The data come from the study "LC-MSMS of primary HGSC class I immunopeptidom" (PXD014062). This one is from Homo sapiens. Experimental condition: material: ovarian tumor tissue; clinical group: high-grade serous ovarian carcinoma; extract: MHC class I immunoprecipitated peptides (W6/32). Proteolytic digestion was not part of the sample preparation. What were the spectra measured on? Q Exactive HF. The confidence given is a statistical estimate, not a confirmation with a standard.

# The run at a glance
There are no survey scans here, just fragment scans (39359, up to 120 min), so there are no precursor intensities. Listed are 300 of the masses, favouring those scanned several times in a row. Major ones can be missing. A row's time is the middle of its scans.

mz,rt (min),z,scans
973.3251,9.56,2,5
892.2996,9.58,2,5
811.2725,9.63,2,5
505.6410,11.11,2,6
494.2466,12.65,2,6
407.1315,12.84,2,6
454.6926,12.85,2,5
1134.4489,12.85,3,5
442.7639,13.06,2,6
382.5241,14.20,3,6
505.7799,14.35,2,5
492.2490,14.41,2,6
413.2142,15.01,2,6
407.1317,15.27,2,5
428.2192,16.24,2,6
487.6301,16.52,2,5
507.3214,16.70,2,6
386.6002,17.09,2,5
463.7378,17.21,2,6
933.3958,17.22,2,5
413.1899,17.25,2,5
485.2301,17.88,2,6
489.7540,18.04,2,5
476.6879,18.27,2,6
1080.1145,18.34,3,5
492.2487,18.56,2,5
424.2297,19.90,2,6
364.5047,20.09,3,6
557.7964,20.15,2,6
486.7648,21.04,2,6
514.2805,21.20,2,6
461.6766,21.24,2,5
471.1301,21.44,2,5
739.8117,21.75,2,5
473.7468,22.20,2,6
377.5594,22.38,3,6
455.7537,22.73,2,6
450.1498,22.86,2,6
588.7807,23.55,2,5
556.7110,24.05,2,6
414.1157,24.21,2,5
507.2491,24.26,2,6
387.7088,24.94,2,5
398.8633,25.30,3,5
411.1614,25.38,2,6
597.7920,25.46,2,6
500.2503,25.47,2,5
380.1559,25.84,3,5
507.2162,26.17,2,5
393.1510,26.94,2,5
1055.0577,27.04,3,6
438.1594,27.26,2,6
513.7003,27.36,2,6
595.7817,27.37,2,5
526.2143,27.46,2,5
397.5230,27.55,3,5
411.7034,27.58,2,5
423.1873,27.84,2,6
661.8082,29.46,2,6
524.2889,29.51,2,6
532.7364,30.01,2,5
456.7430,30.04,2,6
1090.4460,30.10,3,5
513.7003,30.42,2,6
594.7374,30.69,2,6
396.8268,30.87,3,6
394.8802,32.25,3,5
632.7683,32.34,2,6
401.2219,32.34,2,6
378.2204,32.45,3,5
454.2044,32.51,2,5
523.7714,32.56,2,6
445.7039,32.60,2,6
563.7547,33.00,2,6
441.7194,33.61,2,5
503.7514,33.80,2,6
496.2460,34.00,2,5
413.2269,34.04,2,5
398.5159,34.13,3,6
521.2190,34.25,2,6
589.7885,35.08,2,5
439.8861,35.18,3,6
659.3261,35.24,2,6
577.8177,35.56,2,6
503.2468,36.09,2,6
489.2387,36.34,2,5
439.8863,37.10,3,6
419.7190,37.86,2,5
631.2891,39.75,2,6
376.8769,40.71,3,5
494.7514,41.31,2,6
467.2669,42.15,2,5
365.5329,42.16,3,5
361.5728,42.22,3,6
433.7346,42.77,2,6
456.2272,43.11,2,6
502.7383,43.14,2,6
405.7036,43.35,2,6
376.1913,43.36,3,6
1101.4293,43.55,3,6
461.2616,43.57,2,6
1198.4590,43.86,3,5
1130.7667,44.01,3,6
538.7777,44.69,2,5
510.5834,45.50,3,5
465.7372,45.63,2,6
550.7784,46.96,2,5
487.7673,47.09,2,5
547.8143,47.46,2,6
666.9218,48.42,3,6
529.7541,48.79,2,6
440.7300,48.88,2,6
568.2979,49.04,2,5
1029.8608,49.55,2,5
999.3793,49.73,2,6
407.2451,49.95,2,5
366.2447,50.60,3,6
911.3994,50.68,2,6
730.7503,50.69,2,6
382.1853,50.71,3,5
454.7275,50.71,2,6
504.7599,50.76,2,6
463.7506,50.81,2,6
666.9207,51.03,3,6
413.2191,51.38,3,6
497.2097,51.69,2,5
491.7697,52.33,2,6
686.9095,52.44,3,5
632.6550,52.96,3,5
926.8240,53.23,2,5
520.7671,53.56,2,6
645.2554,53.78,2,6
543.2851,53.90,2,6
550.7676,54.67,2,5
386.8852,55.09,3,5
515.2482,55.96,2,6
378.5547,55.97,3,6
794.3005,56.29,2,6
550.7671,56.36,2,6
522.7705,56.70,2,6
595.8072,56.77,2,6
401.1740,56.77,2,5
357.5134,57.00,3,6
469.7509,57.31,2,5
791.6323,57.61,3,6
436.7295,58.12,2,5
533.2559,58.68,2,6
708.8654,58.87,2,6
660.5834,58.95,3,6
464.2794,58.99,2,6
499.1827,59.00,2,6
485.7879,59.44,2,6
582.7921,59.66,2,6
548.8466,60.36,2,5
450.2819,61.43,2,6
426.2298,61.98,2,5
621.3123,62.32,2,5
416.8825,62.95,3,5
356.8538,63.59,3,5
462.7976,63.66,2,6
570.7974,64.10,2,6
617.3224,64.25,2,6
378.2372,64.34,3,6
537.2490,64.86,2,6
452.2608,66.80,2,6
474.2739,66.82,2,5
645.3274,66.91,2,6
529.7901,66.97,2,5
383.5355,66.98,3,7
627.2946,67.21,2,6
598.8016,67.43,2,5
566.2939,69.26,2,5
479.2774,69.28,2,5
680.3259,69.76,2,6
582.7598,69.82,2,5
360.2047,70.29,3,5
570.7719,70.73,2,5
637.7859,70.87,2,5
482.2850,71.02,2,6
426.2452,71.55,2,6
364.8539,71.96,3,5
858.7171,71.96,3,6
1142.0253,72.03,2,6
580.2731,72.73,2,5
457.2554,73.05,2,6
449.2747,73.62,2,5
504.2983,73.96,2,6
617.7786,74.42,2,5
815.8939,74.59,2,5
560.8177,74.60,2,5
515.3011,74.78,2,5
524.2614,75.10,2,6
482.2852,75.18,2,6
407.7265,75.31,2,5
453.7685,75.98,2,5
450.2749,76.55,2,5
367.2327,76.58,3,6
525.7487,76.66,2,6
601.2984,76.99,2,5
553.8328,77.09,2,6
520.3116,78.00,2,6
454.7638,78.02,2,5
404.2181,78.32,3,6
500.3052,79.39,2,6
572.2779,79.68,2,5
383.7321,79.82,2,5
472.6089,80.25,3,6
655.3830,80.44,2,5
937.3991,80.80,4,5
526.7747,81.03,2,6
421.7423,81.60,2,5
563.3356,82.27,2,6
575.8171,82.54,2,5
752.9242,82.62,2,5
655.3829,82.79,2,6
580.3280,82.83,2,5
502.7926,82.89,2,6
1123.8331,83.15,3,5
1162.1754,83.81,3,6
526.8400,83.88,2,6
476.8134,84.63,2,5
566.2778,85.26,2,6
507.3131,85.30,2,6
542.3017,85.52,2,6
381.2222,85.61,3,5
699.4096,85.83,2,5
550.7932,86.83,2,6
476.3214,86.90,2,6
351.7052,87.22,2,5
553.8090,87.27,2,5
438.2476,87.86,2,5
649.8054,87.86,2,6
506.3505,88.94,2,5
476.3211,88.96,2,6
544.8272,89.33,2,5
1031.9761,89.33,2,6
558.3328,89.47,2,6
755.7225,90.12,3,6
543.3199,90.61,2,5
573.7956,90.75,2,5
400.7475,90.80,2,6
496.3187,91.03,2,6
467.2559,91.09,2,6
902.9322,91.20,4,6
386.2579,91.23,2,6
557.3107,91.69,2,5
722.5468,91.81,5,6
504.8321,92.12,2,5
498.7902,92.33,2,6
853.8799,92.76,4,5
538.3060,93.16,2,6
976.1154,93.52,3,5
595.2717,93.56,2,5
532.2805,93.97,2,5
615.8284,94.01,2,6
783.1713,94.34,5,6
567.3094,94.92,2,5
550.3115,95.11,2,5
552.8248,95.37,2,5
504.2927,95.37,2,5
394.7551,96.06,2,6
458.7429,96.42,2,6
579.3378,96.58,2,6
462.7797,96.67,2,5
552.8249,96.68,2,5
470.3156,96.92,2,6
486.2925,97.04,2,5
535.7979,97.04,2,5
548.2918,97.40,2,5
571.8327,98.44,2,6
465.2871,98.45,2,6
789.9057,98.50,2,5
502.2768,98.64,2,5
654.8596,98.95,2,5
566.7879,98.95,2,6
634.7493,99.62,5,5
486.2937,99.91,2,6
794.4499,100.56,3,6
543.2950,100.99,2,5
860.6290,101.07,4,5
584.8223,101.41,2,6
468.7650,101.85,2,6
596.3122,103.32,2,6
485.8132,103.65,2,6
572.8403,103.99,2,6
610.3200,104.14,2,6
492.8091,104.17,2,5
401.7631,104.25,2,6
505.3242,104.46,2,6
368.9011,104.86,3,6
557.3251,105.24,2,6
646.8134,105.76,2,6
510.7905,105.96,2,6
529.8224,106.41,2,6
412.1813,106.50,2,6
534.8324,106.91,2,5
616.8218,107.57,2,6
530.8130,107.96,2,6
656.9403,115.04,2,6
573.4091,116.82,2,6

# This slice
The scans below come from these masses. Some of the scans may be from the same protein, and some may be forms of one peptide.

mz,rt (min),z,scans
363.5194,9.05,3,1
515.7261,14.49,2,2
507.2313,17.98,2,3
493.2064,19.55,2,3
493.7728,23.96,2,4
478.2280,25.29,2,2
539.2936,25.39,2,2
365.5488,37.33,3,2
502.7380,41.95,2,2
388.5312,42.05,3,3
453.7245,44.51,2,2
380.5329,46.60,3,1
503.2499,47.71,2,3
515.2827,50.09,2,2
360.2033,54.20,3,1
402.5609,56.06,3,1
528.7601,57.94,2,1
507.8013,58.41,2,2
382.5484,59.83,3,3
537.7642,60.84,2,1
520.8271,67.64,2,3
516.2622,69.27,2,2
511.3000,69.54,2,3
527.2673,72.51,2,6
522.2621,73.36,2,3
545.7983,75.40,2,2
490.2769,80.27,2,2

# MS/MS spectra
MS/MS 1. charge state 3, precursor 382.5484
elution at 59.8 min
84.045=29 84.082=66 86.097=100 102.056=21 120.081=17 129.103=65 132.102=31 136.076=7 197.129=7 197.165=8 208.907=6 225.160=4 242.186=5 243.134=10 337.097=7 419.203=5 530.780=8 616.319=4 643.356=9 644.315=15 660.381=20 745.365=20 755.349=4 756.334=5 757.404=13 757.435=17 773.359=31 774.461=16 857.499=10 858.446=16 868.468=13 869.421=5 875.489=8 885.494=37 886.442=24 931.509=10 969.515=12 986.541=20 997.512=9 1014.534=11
Identified fragments: y1 +L (132.102), b2 +KL (242.186), b5 +FDR (660.381), b6 +P (757.435), b7 +Q (885.494), b8 +E (1014.534), y2-18 (243.134), y7-18 (886.442), b2-17 (225.160), b5-17 (643.356), b7-17 (868.468), b8-17 (997.512), a7 (857.499), a8 (986.541), int. FDR (419.203), immonium E-18 (84.045), immonium K-17 (84.082), immonium L/I (86.097), immonium E (102.056), immonium F (120.081)
Putative peptide: KLFDRPQEL
Conf.: very high, 99%
Source protein: DENN domain-containing protein 4C (DENND4C, Q5VZ89)

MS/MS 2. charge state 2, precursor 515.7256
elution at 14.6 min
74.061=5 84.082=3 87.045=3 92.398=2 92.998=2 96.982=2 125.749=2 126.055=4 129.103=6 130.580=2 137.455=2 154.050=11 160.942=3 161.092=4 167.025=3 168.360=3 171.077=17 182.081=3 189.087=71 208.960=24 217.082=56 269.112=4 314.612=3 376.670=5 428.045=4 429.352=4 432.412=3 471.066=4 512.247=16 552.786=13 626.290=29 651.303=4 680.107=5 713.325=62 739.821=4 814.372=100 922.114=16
Identified fragments: y1 +Y (182.081), y2 +S (269.112), y4 +SR (512.247), y5 +N (626.290), y6 +S (713.325), y7 +T (814.372), b2 +SE (217.082), a2 (189.087), immonium T (74.061)
Putative peptide: SETSNSRSY
Conf.: very high, 99%
Source protein: Starch-binding domain-containing protein 1 (STBD1, O95210)

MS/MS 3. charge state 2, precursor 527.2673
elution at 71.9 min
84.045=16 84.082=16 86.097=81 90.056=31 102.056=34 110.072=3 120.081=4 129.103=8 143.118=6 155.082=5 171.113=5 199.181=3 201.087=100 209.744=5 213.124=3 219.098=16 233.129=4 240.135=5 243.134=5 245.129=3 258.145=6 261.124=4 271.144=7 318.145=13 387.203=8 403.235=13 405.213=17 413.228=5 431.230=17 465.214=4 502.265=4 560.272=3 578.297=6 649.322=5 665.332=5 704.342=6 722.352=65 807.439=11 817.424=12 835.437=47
Identified fragments: y1 +A (90.056), y2 +E (219.098), y6 (649.322), b2 +KE (258.145), b3 +F (405.213), b4 +P (502.265), b5 +Y (665.332), b6 +G (722.352), b7 +I (835.437), y2-18 (201.087), b2-18 (240.135), b3-18 (387.203), b6-18 (704.342), b7-18 (817.424), a7 (807.439), int. GI-28 (143.118), int. GI (171.113), int. PY-28 (233.129), int. IE (243.134), int. FP (245.129), int. PY (261.124), int. PYG (318.145), int. PYGI (431.230), int. FPYG (465.214), int. PYGIE (560.272), immonium E-18 (84.045), immonium K-17 (84.082), immonium L/I (86.097), immonium E (102.056), immonium F (120.081)
Putative peptide: KEFPYGIEA
Conf.: very high, 99%
Source protein: Retroelement silencing factor 1 (RESF1, Q9HCM1)

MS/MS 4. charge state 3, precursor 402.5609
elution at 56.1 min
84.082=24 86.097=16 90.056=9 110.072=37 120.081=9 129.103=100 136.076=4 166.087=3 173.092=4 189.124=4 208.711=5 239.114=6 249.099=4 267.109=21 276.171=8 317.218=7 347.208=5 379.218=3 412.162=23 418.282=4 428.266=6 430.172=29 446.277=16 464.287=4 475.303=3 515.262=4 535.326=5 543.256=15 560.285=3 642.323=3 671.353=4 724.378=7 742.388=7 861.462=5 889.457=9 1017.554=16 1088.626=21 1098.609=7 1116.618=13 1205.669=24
Identified fragments: y1 +A (90.056), y2 +V (189.124), y3 +K (317.218), y4 +F (464.287), y5 +A (535.326), b2 +HE (267.109), b3 +Y (430.172), b4 +L (543.256), b5 +K (671.353), b6 +A (742.388), b7 +F (889.457), b8 +K (1017.554), b9 +V (1116.618), y4-18 (446.277), b2-18 (249.099), b3-18 (412.162), b6-18 (724.378), b9-18 (1098.609), a2 (239.114), a4 (515.262), a7 (861.462), a9 (1088.626), parent (1205.669), int. FK (276.171), int. KAF (347.208), int. KAFK (475.303), immonium K-17 (84.082), immonium L/I (86.097), immonium H (110.072), immonium F (120.081), immonium Y (136.076)
Putative peptide: HEYLKAFKVA
Conf.: very high, 99%
Source protein: Lactadherin (MFGE8, Q08431)

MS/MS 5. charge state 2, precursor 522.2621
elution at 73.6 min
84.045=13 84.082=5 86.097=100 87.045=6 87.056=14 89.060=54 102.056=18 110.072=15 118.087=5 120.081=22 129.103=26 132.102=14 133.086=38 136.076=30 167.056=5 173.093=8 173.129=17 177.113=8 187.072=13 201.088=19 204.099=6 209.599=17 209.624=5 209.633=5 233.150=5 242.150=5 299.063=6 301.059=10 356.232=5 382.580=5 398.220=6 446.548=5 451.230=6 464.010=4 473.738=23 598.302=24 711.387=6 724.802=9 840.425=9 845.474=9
Identified fragments: y2 +NA (204.099), b2 +AE (201.088), b4 +IH (451.230), b5 +F (598.302), b6 +L (711.387), b7 +E (840.425), y2-17 (187.072), a2 (173.093), int. IHF (398.220), immonium E-18 (84.045), immonium L/I (86.097), immonium N (87.056), immonium E (102.056), immonium H (110.072), immonium F (120.081)
Putative peptide: AEIHFLENA
Conf.: very high, 99%
Source protein: Band 4.1-like protein 1 (EPB41L1, Q9H4G0)

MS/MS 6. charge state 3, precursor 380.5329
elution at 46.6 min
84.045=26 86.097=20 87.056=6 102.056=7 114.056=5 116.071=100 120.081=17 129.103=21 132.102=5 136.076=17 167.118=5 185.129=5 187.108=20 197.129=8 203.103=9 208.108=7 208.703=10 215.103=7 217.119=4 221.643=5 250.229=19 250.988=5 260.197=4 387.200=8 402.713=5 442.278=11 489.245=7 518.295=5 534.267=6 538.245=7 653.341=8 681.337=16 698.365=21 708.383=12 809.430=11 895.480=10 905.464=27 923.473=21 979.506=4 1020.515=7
Identified fragments: y1 +P (116.071), y2 +T (217.119), b3 +TER (387.200), b4 +F (534.267), b5 +F (681.337), b6 +K (809.430), b7 +N (923.473), b7-18 (905.464), a2 (203.103), a5 (653.341), a7 (895.480), immonium E-18 (84.045), immonium N (87.056), immonium E (102.056), immonium F (120.081)
Putative peptide: TERFFKNTP
Conf.: very high, 99%
Source protein: Eukaryotic translation initiation factor 3 subunit L (EIF3L, Q9Y262)

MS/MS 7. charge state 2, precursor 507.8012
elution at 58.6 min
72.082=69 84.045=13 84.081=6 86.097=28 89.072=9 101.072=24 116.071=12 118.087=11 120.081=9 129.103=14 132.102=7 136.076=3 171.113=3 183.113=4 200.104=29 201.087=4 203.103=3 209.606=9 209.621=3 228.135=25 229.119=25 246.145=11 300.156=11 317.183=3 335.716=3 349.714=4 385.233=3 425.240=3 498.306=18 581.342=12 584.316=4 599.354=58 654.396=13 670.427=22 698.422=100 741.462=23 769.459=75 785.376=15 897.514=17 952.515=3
Identified fragments: y1 +V (118.087), y2 +Q (246.145), y3 +A (317.183), b4 (498.306), b5 +T (599.354), b6 +V (698.422), b6^2 (349.714), b7 +A (769.459), b7^2 (385.233), b8 +Q (897.514), y2-18 (228.135), y2-17 (229.119), y3-17 (300.156), b5-18 (581.342), a6 (670.427), a7 (741.462), int. VA (171.113), int. AQ (200.104), immonium V (72.082), immonium Q-17 (84.045), immonium L/I (86.097), immonium Q (101.072)
Putative peptide: RIIDTVAQV
Conf.: very high, 99%
Source protein: Protein mono-ADP-ribosyltransferase PARP4 (PARP4, Q9UKK3)

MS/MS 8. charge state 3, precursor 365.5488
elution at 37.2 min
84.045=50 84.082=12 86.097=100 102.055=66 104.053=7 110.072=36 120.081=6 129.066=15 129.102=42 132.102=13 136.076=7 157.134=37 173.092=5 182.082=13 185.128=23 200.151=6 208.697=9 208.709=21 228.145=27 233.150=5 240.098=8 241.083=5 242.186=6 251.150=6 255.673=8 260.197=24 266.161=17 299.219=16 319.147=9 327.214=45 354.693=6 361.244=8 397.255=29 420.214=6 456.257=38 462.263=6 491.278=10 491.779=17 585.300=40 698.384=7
Identified fragments: y1 +L (132.102), y2 +K (260.197), y3 +H (397.255), y4^2 +L (255.673), b2 +RA (228.145), b3 +V (327.214), b4 +E (456.257), b5 +E (585.300), b6 +L (698.384), y2-18 (242.186), a2 (200.151), a3 (299.219), int. LH (251.150), int. HK (266.161), immonium E-18 (84.045), immonium K-17 (84.082), immonium L/I (86.097), immonium E (102.055), immonium H (110.072)
Putative peptide: RAVEELHKL
Conf.: very high, 99%
Source protein: Nucleoprotein TPR (TPR, P12270)

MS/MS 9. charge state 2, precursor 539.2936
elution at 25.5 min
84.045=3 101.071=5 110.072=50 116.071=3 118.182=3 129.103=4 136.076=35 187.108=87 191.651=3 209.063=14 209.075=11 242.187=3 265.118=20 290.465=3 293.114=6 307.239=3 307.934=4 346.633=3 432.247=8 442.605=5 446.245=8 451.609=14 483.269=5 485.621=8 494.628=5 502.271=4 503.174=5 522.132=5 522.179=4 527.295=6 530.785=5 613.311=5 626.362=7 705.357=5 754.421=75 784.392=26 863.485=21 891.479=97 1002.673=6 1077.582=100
Identified fragments: y2 +PA (187.108), b4 (527.295), b5 +V (626.362), b6 +Q (754.421), b7 +H (891.479), b7^2 (446.245), a7 (863.485), parent-17^2 (530.785), parent (1077.582), immonium E-18 (84.045), immonium Q (101.071), immonium H (110.072)
Putative peptide: REIQVQHPA
Conf.: high, 95%
Source protein: T-complex protein 1 subunit gamma (CCT3, P49368)

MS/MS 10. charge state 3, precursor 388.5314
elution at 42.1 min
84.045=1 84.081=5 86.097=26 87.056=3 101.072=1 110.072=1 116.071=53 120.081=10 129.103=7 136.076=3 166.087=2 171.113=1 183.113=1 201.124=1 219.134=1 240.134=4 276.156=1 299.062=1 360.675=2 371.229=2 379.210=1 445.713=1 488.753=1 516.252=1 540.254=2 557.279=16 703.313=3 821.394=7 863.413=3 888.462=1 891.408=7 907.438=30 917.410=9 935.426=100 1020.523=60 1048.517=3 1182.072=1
Identified fragments: y1 +P (116.071), b4 (557.279), b5^2 +Y (360.675), b6 +T (821.394), b7 +N (935.426), b8 +L (1048.517), b4-17 (540.254), b5-17 (703.313), b7-18 (917.410), b8-17^2 (516.252), a7 (907.438), a8 (1020.523), immonium E-18 (84.045), immonium L/I (86.097), immonium N (87.056), immonium Y (136.076)
Putative peptide: RERDYTNLP
Conf.: very high, 99%
Source protein: Macrophage colony-stimulating factor 1 receptor (CSF1R, P07333)

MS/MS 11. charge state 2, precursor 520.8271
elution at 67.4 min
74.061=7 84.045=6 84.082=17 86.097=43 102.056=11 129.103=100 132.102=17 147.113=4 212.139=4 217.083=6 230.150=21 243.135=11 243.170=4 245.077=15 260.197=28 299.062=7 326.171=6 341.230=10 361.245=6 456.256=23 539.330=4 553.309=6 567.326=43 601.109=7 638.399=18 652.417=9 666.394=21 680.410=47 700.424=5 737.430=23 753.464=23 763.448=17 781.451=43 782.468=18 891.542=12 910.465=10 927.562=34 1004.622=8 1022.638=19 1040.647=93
Identified fragments: y1 +L (132.102), y2 +K (260.197), y3 +T (361.245), y6 +PEL (700.424), b3 +RAL (341.230), b5 +PE (567.326), b6 +L (680.410), b7 +T (781.451), y2-17 (243.170), b7-18 (763.448), b8-18 (891.542), a5 (539.330), a6 (652.417), a7 (753.464), parent (1040.647), immonium T (74.061), immonium E-18 (84.045), immonium K-17 (84.082), immonium L/I (86.097), immonium E (102.056)
Putative peptide: RALPELTKL
Conf.: low, 50%
Other contenders: RAIPELTKL - low, 50%
Source protein: Catenin beta-1 (CTNNB1, P35222) (or a close relative)

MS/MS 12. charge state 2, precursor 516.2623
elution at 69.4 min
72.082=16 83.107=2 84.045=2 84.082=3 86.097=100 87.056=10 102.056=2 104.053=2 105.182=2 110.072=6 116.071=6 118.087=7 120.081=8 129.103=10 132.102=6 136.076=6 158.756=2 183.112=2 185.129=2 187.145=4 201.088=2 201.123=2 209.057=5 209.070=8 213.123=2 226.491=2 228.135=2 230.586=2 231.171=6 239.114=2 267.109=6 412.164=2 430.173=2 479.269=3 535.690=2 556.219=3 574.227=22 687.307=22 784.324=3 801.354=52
Identified fragments: y1 +V (118.087), y2 +I (231.171), b2 +HE (267.109), b3 +Y (430.173), b5 +SG (574.227), b6 +L (687.307), b7 +N (801.354), b3-18 (412.164), b5-18 (556.219), b7-17 (784.324), a2 (239.114), int. LN (228.135), immonium V (72.082), immonium E-18 (84.045), immonium L/I (86.097), immonium N (87.056), immonium E (102.056), immonium H (110.072), immonium Y (136.076)
Putative peptide: HEYSGLNIV
Conf.: very high, 99%
Source protein: UBX domain-containing protein 2B (UBXN2B, Q14CS0)

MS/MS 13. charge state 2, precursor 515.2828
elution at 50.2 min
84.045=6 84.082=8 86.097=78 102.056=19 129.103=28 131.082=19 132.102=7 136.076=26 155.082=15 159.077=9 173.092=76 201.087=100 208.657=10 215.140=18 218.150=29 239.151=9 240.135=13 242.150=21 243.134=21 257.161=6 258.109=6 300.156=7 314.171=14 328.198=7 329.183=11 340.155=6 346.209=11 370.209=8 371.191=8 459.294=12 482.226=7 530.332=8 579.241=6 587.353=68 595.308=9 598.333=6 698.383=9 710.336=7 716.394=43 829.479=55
Identified fragments: y2 +KA (218.150), y3 +Q (346.209), y4 +L (459.294), y5 +A (530.332), y6 +G (587.353), y7 +E (716.394), y8 +L (829.479), b2 +AE (201.087), b3 +L (314.171), y3-18 (328.198), y3-17 (329.183), y7-18 (698.383), b5-18 (482.226), a2 (173.092), int. EL-28 (215.140), int. LQ (242.150), int. EL (243.134), int. QK (257.161), int. EGA (258.109), int. LEG (300.156), int. GALQ (370.209), int. LEGA (371.191), immonium E-18 (84.045), immonium K-17 (84.082), immonium L/I (86.097), immonium E (102.056)
Putative peptide: AELEGALQKA
Conf.: very high, 99%
Source protein: Keratin, type II cuticular Hb3 (KRT83, P78385) (or a close relative), a common contaminant

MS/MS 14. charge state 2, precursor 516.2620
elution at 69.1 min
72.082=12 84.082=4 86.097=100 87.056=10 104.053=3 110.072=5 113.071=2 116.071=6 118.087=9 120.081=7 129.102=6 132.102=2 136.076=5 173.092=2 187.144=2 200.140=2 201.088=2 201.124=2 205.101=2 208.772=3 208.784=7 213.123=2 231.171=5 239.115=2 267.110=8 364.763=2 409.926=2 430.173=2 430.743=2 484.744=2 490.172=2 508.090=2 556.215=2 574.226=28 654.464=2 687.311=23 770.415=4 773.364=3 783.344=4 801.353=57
Same precursor as scan 12 and at about the same time. Shared peaks include that scan's b2, b3, b5, b6, b7, y1 and y2.
Identified fragments: y1 +V (118.087), y2 +I (231.171), b2 +HE (267.110), b3 +Y (430.173), b5 +SG (574.226), b6 +L (687.311), b7 +N (801.353), b5-18 (556.215), b7-18 (783.344), a2 (239.115), a7 (773.364), immonium V (72.082), immonium L/I (86.097), immonium N (87.056), immonium H (110.072), immonium Y (136.076)
Putative peptide: HEYSGLNIV
Conf.: very high, 99%
Source protein: UBX domain-containing protein 2B (UBXN2B, Q14CS0)

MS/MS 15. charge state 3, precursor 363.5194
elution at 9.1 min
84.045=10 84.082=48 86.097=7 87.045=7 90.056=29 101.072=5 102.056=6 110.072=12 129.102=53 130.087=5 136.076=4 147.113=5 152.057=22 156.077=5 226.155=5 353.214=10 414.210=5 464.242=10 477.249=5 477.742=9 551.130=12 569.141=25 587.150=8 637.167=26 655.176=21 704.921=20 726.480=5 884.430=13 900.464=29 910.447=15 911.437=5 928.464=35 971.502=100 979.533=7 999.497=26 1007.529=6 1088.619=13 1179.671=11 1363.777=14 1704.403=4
Identified fragments: y1 +A (90.056), b3 +REQ (414.210), b8 (928.464), b9 +A (999.497), b8-18 (910.447), b8-17 (911.437), a8 (900.464), a9 (971.502), immonium E-18 (84.045), immonium Q (101.072), immonium E (102.056)
Putative peptide: REQEARGTAA
Conf.: high, 90%
Source protein: Vacuolar protein sorting-associated protein 52 homolog (VPS52, Q8N1B4)

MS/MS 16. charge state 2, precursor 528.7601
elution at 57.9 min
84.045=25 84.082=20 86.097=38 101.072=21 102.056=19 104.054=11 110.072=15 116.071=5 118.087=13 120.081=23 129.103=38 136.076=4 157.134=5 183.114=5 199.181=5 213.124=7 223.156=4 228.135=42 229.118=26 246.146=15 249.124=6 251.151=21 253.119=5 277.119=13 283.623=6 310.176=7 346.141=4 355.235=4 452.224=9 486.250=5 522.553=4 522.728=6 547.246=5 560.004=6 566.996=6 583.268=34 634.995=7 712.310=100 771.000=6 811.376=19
Identified fragments: y1 +V (118.087), y2 +Q (246.146), b2 +HL (251.151), b4 +SN (452.224), b5 +M (583.268), b6 +E (712.310), b7 +V (811.376), y2-18 (228.135), y2-17 (229.118), b5-17^2 (283.623), a2 (223.156), immonium E-18 (84.045), immonium L/I (86.097), immonium Q (101.072), immonium E (102.056), immonium M (104.054), immonium H (110.072)
Putative peptide: HLSNMEVQV
Conf.: very high, 99%
Source protein: Nucleoprotein TPR (TPR, P12270)

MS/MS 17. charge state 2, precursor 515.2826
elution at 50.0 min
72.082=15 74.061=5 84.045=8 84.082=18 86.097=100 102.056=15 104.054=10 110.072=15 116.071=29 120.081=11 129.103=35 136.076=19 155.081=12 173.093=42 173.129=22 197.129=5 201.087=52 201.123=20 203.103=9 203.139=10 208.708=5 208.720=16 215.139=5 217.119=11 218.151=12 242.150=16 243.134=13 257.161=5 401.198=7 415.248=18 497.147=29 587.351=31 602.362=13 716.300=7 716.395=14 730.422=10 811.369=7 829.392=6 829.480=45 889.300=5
The same precursor as scan 13 and at about the same time. Shared peaks include scan 13's b2, y2, y6, y7 and y8.
Identified fragments: y2 +KA (218.151), y6 (587.351), y7 +E (716.395), y8 +L (829.480), y8^2 (415.248), b2 +AE (201.087), y2-17 (201.123), a2 (173.093), int. EL-28 (215.139), int. LQ (242.150), int. EL (243.134), int. QK (257.161), immonium E-18 (84.045), immonium K-17 (84.082), immonium L/I (86.097), immonium E (102.056)
Putative peptide: AELEGALQKA
Conf.: moderate, 75%
Other contenders: AELQEQLKA - very low, 15%
Source protein: Keratin, type II cuticular Hb3 (KRT83, P78385) (or a close relative), a common contaminant, if the peptide is right

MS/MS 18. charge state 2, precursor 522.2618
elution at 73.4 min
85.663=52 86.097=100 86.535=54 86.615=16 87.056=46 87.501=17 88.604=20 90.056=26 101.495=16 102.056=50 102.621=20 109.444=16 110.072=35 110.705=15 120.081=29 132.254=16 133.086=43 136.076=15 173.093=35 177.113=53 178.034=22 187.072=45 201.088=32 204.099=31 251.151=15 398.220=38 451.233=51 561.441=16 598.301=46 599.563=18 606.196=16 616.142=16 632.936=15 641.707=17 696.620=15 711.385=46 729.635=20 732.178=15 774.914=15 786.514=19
The same precursor as scan 5 and at about the same time. Shared peaks include that scan's b2, b4, b5, b6 and y2.
Identified fragments: y1 +A (90.056), y2 +N (204.099), b2 +AE (201.088), b4 +IH (451.233), b5 +F (598.301), b6 +L (711.385), y2-17 (187.072), a2 (173.093), int. IH (251.151), int. IHF (398.220), immonium L/I (86.097), immonium N (87.056), immonium E (102.056), immonium H (110.072), immonium F (120.081)
Putative peptide: AEIHFLENA
Conf.: very high, 99%
Source protein: Band 4.1-like protein 1 (EPB41L1, Q9H4G0)

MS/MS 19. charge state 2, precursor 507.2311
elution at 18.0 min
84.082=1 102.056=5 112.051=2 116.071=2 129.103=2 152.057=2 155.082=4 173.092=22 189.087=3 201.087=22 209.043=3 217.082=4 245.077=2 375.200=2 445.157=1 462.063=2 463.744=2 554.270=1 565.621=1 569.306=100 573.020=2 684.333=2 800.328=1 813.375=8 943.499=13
Identified fragments: y3 +REA (375.200), y5 +PP (569.306), y6 +D (684.333), y7 +E (813.375), b2 +AE (201.087), b4 +ED (445.157), a2 (173.092), int. ED-28 (217.082), int. ED (245.077), immonium E (102.056)
Putative peptide: AEEDPPREA
Conf.: very high, 99%
Source protein: SH3 domain-binding protein 2 (SH3BP2, P78314)

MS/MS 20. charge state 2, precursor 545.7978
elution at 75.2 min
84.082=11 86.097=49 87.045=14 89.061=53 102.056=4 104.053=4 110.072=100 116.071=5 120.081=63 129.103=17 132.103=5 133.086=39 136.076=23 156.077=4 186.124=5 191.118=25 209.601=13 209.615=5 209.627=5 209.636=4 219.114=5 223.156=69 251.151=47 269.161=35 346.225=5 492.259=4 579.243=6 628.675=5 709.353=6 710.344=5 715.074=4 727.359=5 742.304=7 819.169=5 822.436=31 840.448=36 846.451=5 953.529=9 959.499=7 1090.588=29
Identified fragments: y1 +L (132.103), y2 +H (269.161), y6 (727.359), y7 +I (840.448), y8 +I (953.529), b2 +HI (251.151), b7 (822.436), b8 +H (959.499), y6-18 (709.353), b3-18 (346.225), a2 (223.156), parent (1090.588), immonium L/I (86.097), immonium E (102.056), immonium H (110.072)
Putative peptide: HIISELEHL
Conf.: very high, 99%
Source protein: Pleckstrin homology domain-containing family M member 1 (PLEKHM1, Q9Y4G2)

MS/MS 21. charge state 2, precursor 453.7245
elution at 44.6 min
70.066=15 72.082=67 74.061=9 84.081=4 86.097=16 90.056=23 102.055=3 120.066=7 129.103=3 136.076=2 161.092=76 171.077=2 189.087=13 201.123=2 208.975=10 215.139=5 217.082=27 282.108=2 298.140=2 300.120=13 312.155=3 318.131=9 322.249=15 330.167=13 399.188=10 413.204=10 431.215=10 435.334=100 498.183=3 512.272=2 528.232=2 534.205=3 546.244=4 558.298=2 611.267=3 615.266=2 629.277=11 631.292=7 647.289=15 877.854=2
Identified fragments: y1 +A (90.056), y2 +A (161.092), b2 +SE (217.082), b3 +I (330.167), b4 +T (431.215), b5 +D (546.244), b6 +T (647.289), b3-18 (312.155), b4-18 (413.204), b5-18 (528.232), b6-18 (629.277), a2 (189.087), int. TV (201.123), int. IT (215.139), int. TDT-18 (300.120), int. TDT (318.131), immonium V (72.082), immonium T (74.061), immonium L/I (86.097), immonium E (102.055)
Putative peptide: SEITDTVAA
Conf.: very high, 99%
Source protein: Serine/threonine-protein kinase WNK1 (WNK1, Q9H4A3)

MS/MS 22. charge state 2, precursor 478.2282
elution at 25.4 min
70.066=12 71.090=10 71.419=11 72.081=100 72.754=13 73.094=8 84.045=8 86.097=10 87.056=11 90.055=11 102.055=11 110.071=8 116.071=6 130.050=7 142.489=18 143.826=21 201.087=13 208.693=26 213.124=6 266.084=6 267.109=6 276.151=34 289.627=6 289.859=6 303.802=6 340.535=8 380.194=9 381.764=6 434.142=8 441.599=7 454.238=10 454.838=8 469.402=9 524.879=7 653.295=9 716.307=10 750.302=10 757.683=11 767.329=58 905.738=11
Identified fragments: y1 +A (90.055), b2 +HE (267.109), b3 +I (380.194), b6 +SEG (653.295), b7 +N (767.329), b5-18^2 (289.627), b7-17 (750.302), immonium V (72.081), immonium E-18 (84.045), immonium L/I (86.097), immonium N (87.056), immonium E (102.055), immonium H (110.071)
Putative peptide: HEISEGNVA
Conf.: high, 95%
Source protein: SWI/SNF complex subunit SMARCC1 (SMARCC1, Q92922)

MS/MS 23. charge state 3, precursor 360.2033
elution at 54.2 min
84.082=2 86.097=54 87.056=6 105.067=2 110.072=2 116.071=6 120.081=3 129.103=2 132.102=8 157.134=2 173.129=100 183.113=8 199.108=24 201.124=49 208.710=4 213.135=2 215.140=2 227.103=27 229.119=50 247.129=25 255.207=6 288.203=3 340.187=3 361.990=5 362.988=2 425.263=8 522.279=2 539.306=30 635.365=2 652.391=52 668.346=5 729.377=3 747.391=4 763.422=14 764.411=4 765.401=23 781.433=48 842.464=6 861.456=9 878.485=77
Identified fragments: y1 +L (132.102), y2 +R (288.203), y3 +H (425.263), y3^2 (213.135), y4 +N (539.306), y5 +I (652.391), y6 +E (781.433), y7 +P (878.485), b2 +SI (201.124), y4-17 (522.279), y5-17 (635.365), y6-18 (763.422), y6-17 (764.411), y7-17 (861.456), b2-18 (183.113), a2 (173.129), int. PE-28 (199.108), int. PE (227.103), int. IPE (340.187), int. PEINHR (747.391), immonium L/I (86.097), immonium N (87.056), immonium H (110.072)
Putative peptide: SIPEINHRL
Conf.: high, 90%
Source protein: Carbohydrate sulfotransferase 11 (CHST11, Q9NPF2)

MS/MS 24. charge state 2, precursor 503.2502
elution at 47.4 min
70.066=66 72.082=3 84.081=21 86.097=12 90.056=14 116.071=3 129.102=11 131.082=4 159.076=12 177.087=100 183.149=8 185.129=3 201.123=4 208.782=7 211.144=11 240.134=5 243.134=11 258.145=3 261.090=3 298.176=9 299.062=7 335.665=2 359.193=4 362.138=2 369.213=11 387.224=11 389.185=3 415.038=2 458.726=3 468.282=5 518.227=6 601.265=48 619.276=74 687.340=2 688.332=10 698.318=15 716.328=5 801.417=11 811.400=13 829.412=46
Identified fragments: y1 +A (90.056), y2 +S (177.087), y4 +PL (387.224), b2 +KE (258.145), b3 +M (389.185), b4 +E (518.227), b5 +T (619.276), b6 +P (716.328), b7 +L (829.412), b8^2 +S (458.726), y2-18 (159.076), y4-18 (369.213), b2-18 (240.134), b5-18 (601.265), b6-18 (698.318), b7-18 (811.400), a6 (688.332), a7 (801.417), int. PL-28 (183.149), int. LS (201.123), int. PL (211.144), int. EM (261.090), int. PLS (298.176), int. MET (362.138), immonium P (70.066), immonium K-17 (84.081), immonium L/I (86.097)
Putative peptide: KEMETPLSA
Conf.: very high, 99%
Source protein: BAG family molecular chaperone regulator 1 (BAG1, Q99933)

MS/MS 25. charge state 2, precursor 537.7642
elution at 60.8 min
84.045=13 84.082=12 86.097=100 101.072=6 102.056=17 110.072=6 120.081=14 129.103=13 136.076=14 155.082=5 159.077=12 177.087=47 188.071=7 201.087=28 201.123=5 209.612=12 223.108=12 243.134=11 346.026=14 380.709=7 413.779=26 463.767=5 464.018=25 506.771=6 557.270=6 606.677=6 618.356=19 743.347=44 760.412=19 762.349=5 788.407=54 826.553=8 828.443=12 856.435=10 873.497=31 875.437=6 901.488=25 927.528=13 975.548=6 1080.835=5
Identified fragments: b2 +AE (201.087), b5 +RAE (557.270), b6 +W (743.347), b7 +I (856.435), immonium E-18 (84.045), immonium L/I (86.097), immonium E (102.056)
Putative peptide: AERAEWIEA
Conf.: high, 95%
Source protein: Pleckstrin-2 (PLEK2, Q9NYT0)

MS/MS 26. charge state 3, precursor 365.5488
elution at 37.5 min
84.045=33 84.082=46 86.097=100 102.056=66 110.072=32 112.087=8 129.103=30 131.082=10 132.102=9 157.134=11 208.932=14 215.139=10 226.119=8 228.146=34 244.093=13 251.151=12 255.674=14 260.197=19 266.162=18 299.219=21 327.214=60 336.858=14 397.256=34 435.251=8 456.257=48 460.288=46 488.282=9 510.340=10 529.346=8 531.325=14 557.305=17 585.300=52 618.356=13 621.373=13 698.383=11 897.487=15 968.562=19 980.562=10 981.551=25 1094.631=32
The same precursor as scan 8 and at about the same time. Recurring here: scan 8's b3, b4, b5, b6, y1, y2, y3 and y4^2.
Identified fragments: y1 +L (132.102), y2 +K (260.197), y3 +H (397.256), y4 +L (510.340), y4^2 (255.674), b2 +RA (228.146), b3 +V (327.214), b4 +E (456.257), b5 +E (585.300), b6 +L (698.383), y5-18 (621.373), a3 (299.219), a5 (557.305), parent (1094.631), int. LH (251.151), int. HK (266.162), immonium E-18 (84.045), immonium K-17 (84.082), immonium L/I (86.097), immonium E (102.056), immonium H (110.072), immonium R-17 (112.087)
Putative peptide: RAVEELHKL
Conf.: very high, 99%
Source protein: Nucleoprotein TPR (TPR, P12270)

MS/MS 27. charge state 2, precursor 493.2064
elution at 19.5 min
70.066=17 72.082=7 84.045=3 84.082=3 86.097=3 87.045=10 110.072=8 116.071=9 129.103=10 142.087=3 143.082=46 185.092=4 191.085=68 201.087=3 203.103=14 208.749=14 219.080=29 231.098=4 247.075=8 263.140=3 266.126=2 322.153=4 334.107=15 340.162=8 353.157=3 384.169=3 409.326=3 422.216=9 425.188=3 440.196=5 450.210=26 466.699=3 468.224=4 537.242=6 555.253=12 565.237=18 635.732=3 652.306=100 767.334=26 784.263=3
Identified fragments: y2 +PS (203.103), y3 +H (340.162), y5 +GA (468.224), y6 +S (555.253), y7 +P (652.306), y8 +D (767.334), y8^2 (384.169), b2 +SM (219.080), b3 +D (334.107), y2-18 (185.092), y3-18 (322.153), y5-18 (450.210), y6-18 (537.242), a2 (191.085), int. MD (247.075), int. GAH (266.126), int. SGAH (353.157), immonium P (70.066), immonium H (110.072)
Putative peptide: SMDPSGAHPS
Conf.: very high, 99%
Source protein: KH domain-containing, RNA-binding, signal transduction-associated protein 1 (KHDRBS1, Q07666)

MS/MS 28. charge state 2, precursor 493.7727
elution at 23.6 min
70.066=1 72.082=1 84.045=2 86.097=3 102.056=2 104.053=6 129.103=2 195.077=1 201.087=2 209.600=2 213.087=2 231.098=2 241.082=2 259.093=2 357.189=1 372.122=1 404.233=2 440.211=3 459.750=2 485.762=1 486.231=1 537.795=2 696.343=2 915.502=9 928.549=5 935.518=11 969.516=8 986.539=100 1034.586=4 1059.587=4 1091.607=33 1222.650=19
Identified fragments: b3 +REA (357.189), b4 +E (486.231), b6-17 (696.343), parent (986.539), immonium E-18 (84.045), immonium L/I (86.097), immonium E (102.056)
Putative peptide: REAEARLAA
Conf.: high, 90%
Source protein: Leucine-rich repeat flightless-interacting protein 2 (LRRFIP2, Q9Y608)

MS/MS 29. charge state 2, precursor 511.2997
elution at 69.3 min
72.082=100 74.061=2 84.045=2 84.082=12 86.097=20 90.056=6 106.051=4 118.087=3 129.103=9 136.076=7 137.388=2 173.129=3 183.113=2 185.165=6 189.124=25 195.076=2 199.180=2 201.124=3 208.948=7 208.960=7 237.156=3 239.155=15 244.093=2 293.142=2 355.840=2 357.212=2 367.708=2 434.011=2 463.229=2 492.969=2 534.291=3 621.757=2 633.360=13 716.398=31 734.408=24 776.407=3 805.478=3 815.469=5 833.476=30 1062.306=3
Identified fragments: y1 +A (90.056), y2 +V (189.124), b4 (534.291), b5 +V (633.360), b6 +T (734.408), b6^2 (367.708), b7 +V (833.476), b6-18 (716.398), b7-18 (815.469), a7 (805.478), int. VT-28 (173.129), int. VT-18 (183.113), int. VT (201.124), immonium V (72.082), immonium T (74.061), immonium E-18 (84.045), immonium K-17 (84.082), immonium L/I (86.097), immonium Y (136.076)
Putative peptide: KEYLVTVVA
Conf.: very high, 99%
Source protein: Protocadherin Fat 1 (FAT1, Q14517)

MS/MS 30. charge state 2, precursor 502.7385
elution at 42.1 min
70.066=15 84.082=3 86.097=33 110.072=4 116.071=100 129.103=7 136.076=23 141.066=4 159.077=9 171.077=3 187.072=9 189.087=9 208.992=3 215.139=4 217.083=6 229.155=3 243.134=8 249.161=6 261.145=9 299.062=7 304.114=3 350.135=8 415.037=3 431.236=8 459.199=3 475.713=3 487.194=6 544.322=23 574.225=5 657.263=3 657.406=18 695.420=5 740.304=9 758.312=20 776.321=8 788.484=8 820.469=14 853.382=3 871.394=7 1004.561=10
Identified fragments: y1 +P (116.071), y2 +L (229.155), b2 +GE (187.072), b3 +Y (350.135), b4 +H (487.194), b5 +S (574.225), b7 +TT (776.321), b6-18 (657.263), b7-18 (758.312), b8-18 (871.394), a2 (159.077), a4 (459.199), int. ST-18 (171.077), int. ST (189.087), int. TL (215.139), immonium P (70.066), immonium L/I (86.097), immonium H (110.072), immonium Y (136.076)
Putative peptide: GEYHSTTLP
Conf.: very high, 99%
Source protein: Gypsy retrotransposon integrase-like protein 1 (GIN1, Q9NXP7)

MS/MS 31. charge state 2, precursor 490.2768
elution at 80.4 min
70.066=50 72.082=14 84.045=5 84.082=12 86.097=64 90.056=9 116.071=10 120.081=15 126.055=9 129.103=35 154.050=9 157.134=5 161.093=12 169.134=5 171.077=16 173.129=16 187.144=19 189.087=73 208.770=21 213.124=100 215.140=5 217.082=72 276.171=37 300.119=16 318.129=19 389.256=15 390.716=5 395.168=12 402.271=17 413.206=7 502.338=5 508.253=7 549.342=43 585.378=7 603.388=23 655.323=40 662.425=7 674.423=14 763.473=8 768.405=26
Identified fragments: y1 +A (90.056), y2 +A (161.093), y4 +KL (402.271), y5 +F (549.342), y6 +I (662.425), y7 +T (763.473), b2 +SE (217.082), b3 +T (318.129), b3-18 (300.119), b4-18 (413.206), a2 (189.087), int. TI-28 (187.144), int. TI (215.140), int. FK (276.171), int. IFK (389.256), int. IFKL (502.338), immonium E-18 (84.045), immonium K-17 (84.082), immonium L/I (86.097), immonium F (120.081)
Putative peptide: SETIFKLAA
Conf.: very high, 99%
Source protein: FERM domain-containing protein 4B (FRMD4B, Q9Y2L6)

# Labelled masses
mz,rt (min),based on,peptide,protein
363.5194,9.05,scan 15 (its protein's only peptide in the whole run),REQEARGTAA,VPS52 (rests on one peptide)
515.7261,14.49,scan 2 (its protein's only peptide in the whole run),SETSNSRSY,STBD1 (rests on one peptide)
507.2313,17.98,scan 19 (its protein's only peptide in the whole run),AEEDPPREA,SH3BP2 (rests on one peptide)
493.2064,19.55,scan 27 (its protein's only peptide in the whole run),SMDPSGAHPS,KHDRBS1 (rests on one peptide)
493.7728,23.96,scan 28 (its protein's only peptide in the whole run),REAEARLAA,LRRFIP2 (rests on one peptide)
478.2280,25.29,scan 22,HEISEGNVA,SMARCC1
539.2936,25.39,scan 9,REIQVQHPA,CCT3
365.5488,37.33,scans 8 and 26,RAVEELHKL,TPR
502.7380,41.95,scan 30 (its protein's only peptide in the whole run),GEYHSTTLP,GIN1 (rests on one peptide)
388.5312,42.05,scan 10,RERDYTNLP,CSF1R
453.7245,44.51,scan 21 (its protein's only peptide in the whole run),SEITDTVAA,WNK1 (rests on one peptide)
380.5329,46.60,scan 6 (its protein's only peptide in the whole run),TERFFKNTP,EIF3L (rests on one peptide)
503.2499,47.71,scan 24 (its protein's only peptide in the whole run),KEMETPLSA,BAG1 (rests on one peptide)
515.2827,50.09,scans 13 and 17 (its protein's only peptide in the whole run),AELEGALQKA,"KRT83 (or a close relative), a contaminant (rests on one peptide)"
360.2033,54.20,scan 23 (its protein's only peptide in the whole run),SIPEINHRL,CHST11 (rests on one peptide)
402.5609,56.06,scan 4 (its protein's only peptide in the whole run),HEYLKAFKVA,MFGE8 (rests on one peptide)
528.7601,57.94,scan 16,HLSNMEVQV,TPR
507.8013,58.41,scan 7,RIIDTVAQV,PARP4
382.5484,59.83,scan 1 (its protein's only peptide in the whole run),KLFDRPQEL,DENND4C (rests on one peptide)
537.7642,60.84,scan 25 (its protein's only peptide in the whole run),AERAEWIEA,PLEK2 (rests on one peptide)
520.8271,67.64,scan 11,RALPELTKL (I or L uncertain),CTNNB1 (or a close relative)
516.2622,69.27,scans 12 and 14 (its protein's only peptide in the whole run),HEYSGLNIV,UBXN2B (rests on one peptide)
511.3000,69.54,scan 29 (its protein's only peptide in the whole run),KEYLVTVVA,FAT1 (rests on one peptide)
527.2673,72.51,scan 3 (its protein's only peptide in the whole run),KEFPYGIEA,RESF1 (rests on one peptide)
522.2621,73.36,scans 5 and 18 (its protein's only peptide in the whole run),AEIHFLENA,EPB41L1 (rests on one peptide)
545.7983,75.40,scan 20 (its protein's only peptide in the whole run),HIISELEHL,PLEKHM1 (rests on one peptide)
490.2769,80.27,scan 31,SETIFKLAA,FRMD4B

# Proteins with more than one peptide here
- Scans 8, 16 and 26: 2 peptides of Nucleoprotein TPR (TPR, P12270). These scans cover residues 305-313 and 907-915 of its 2363 residues.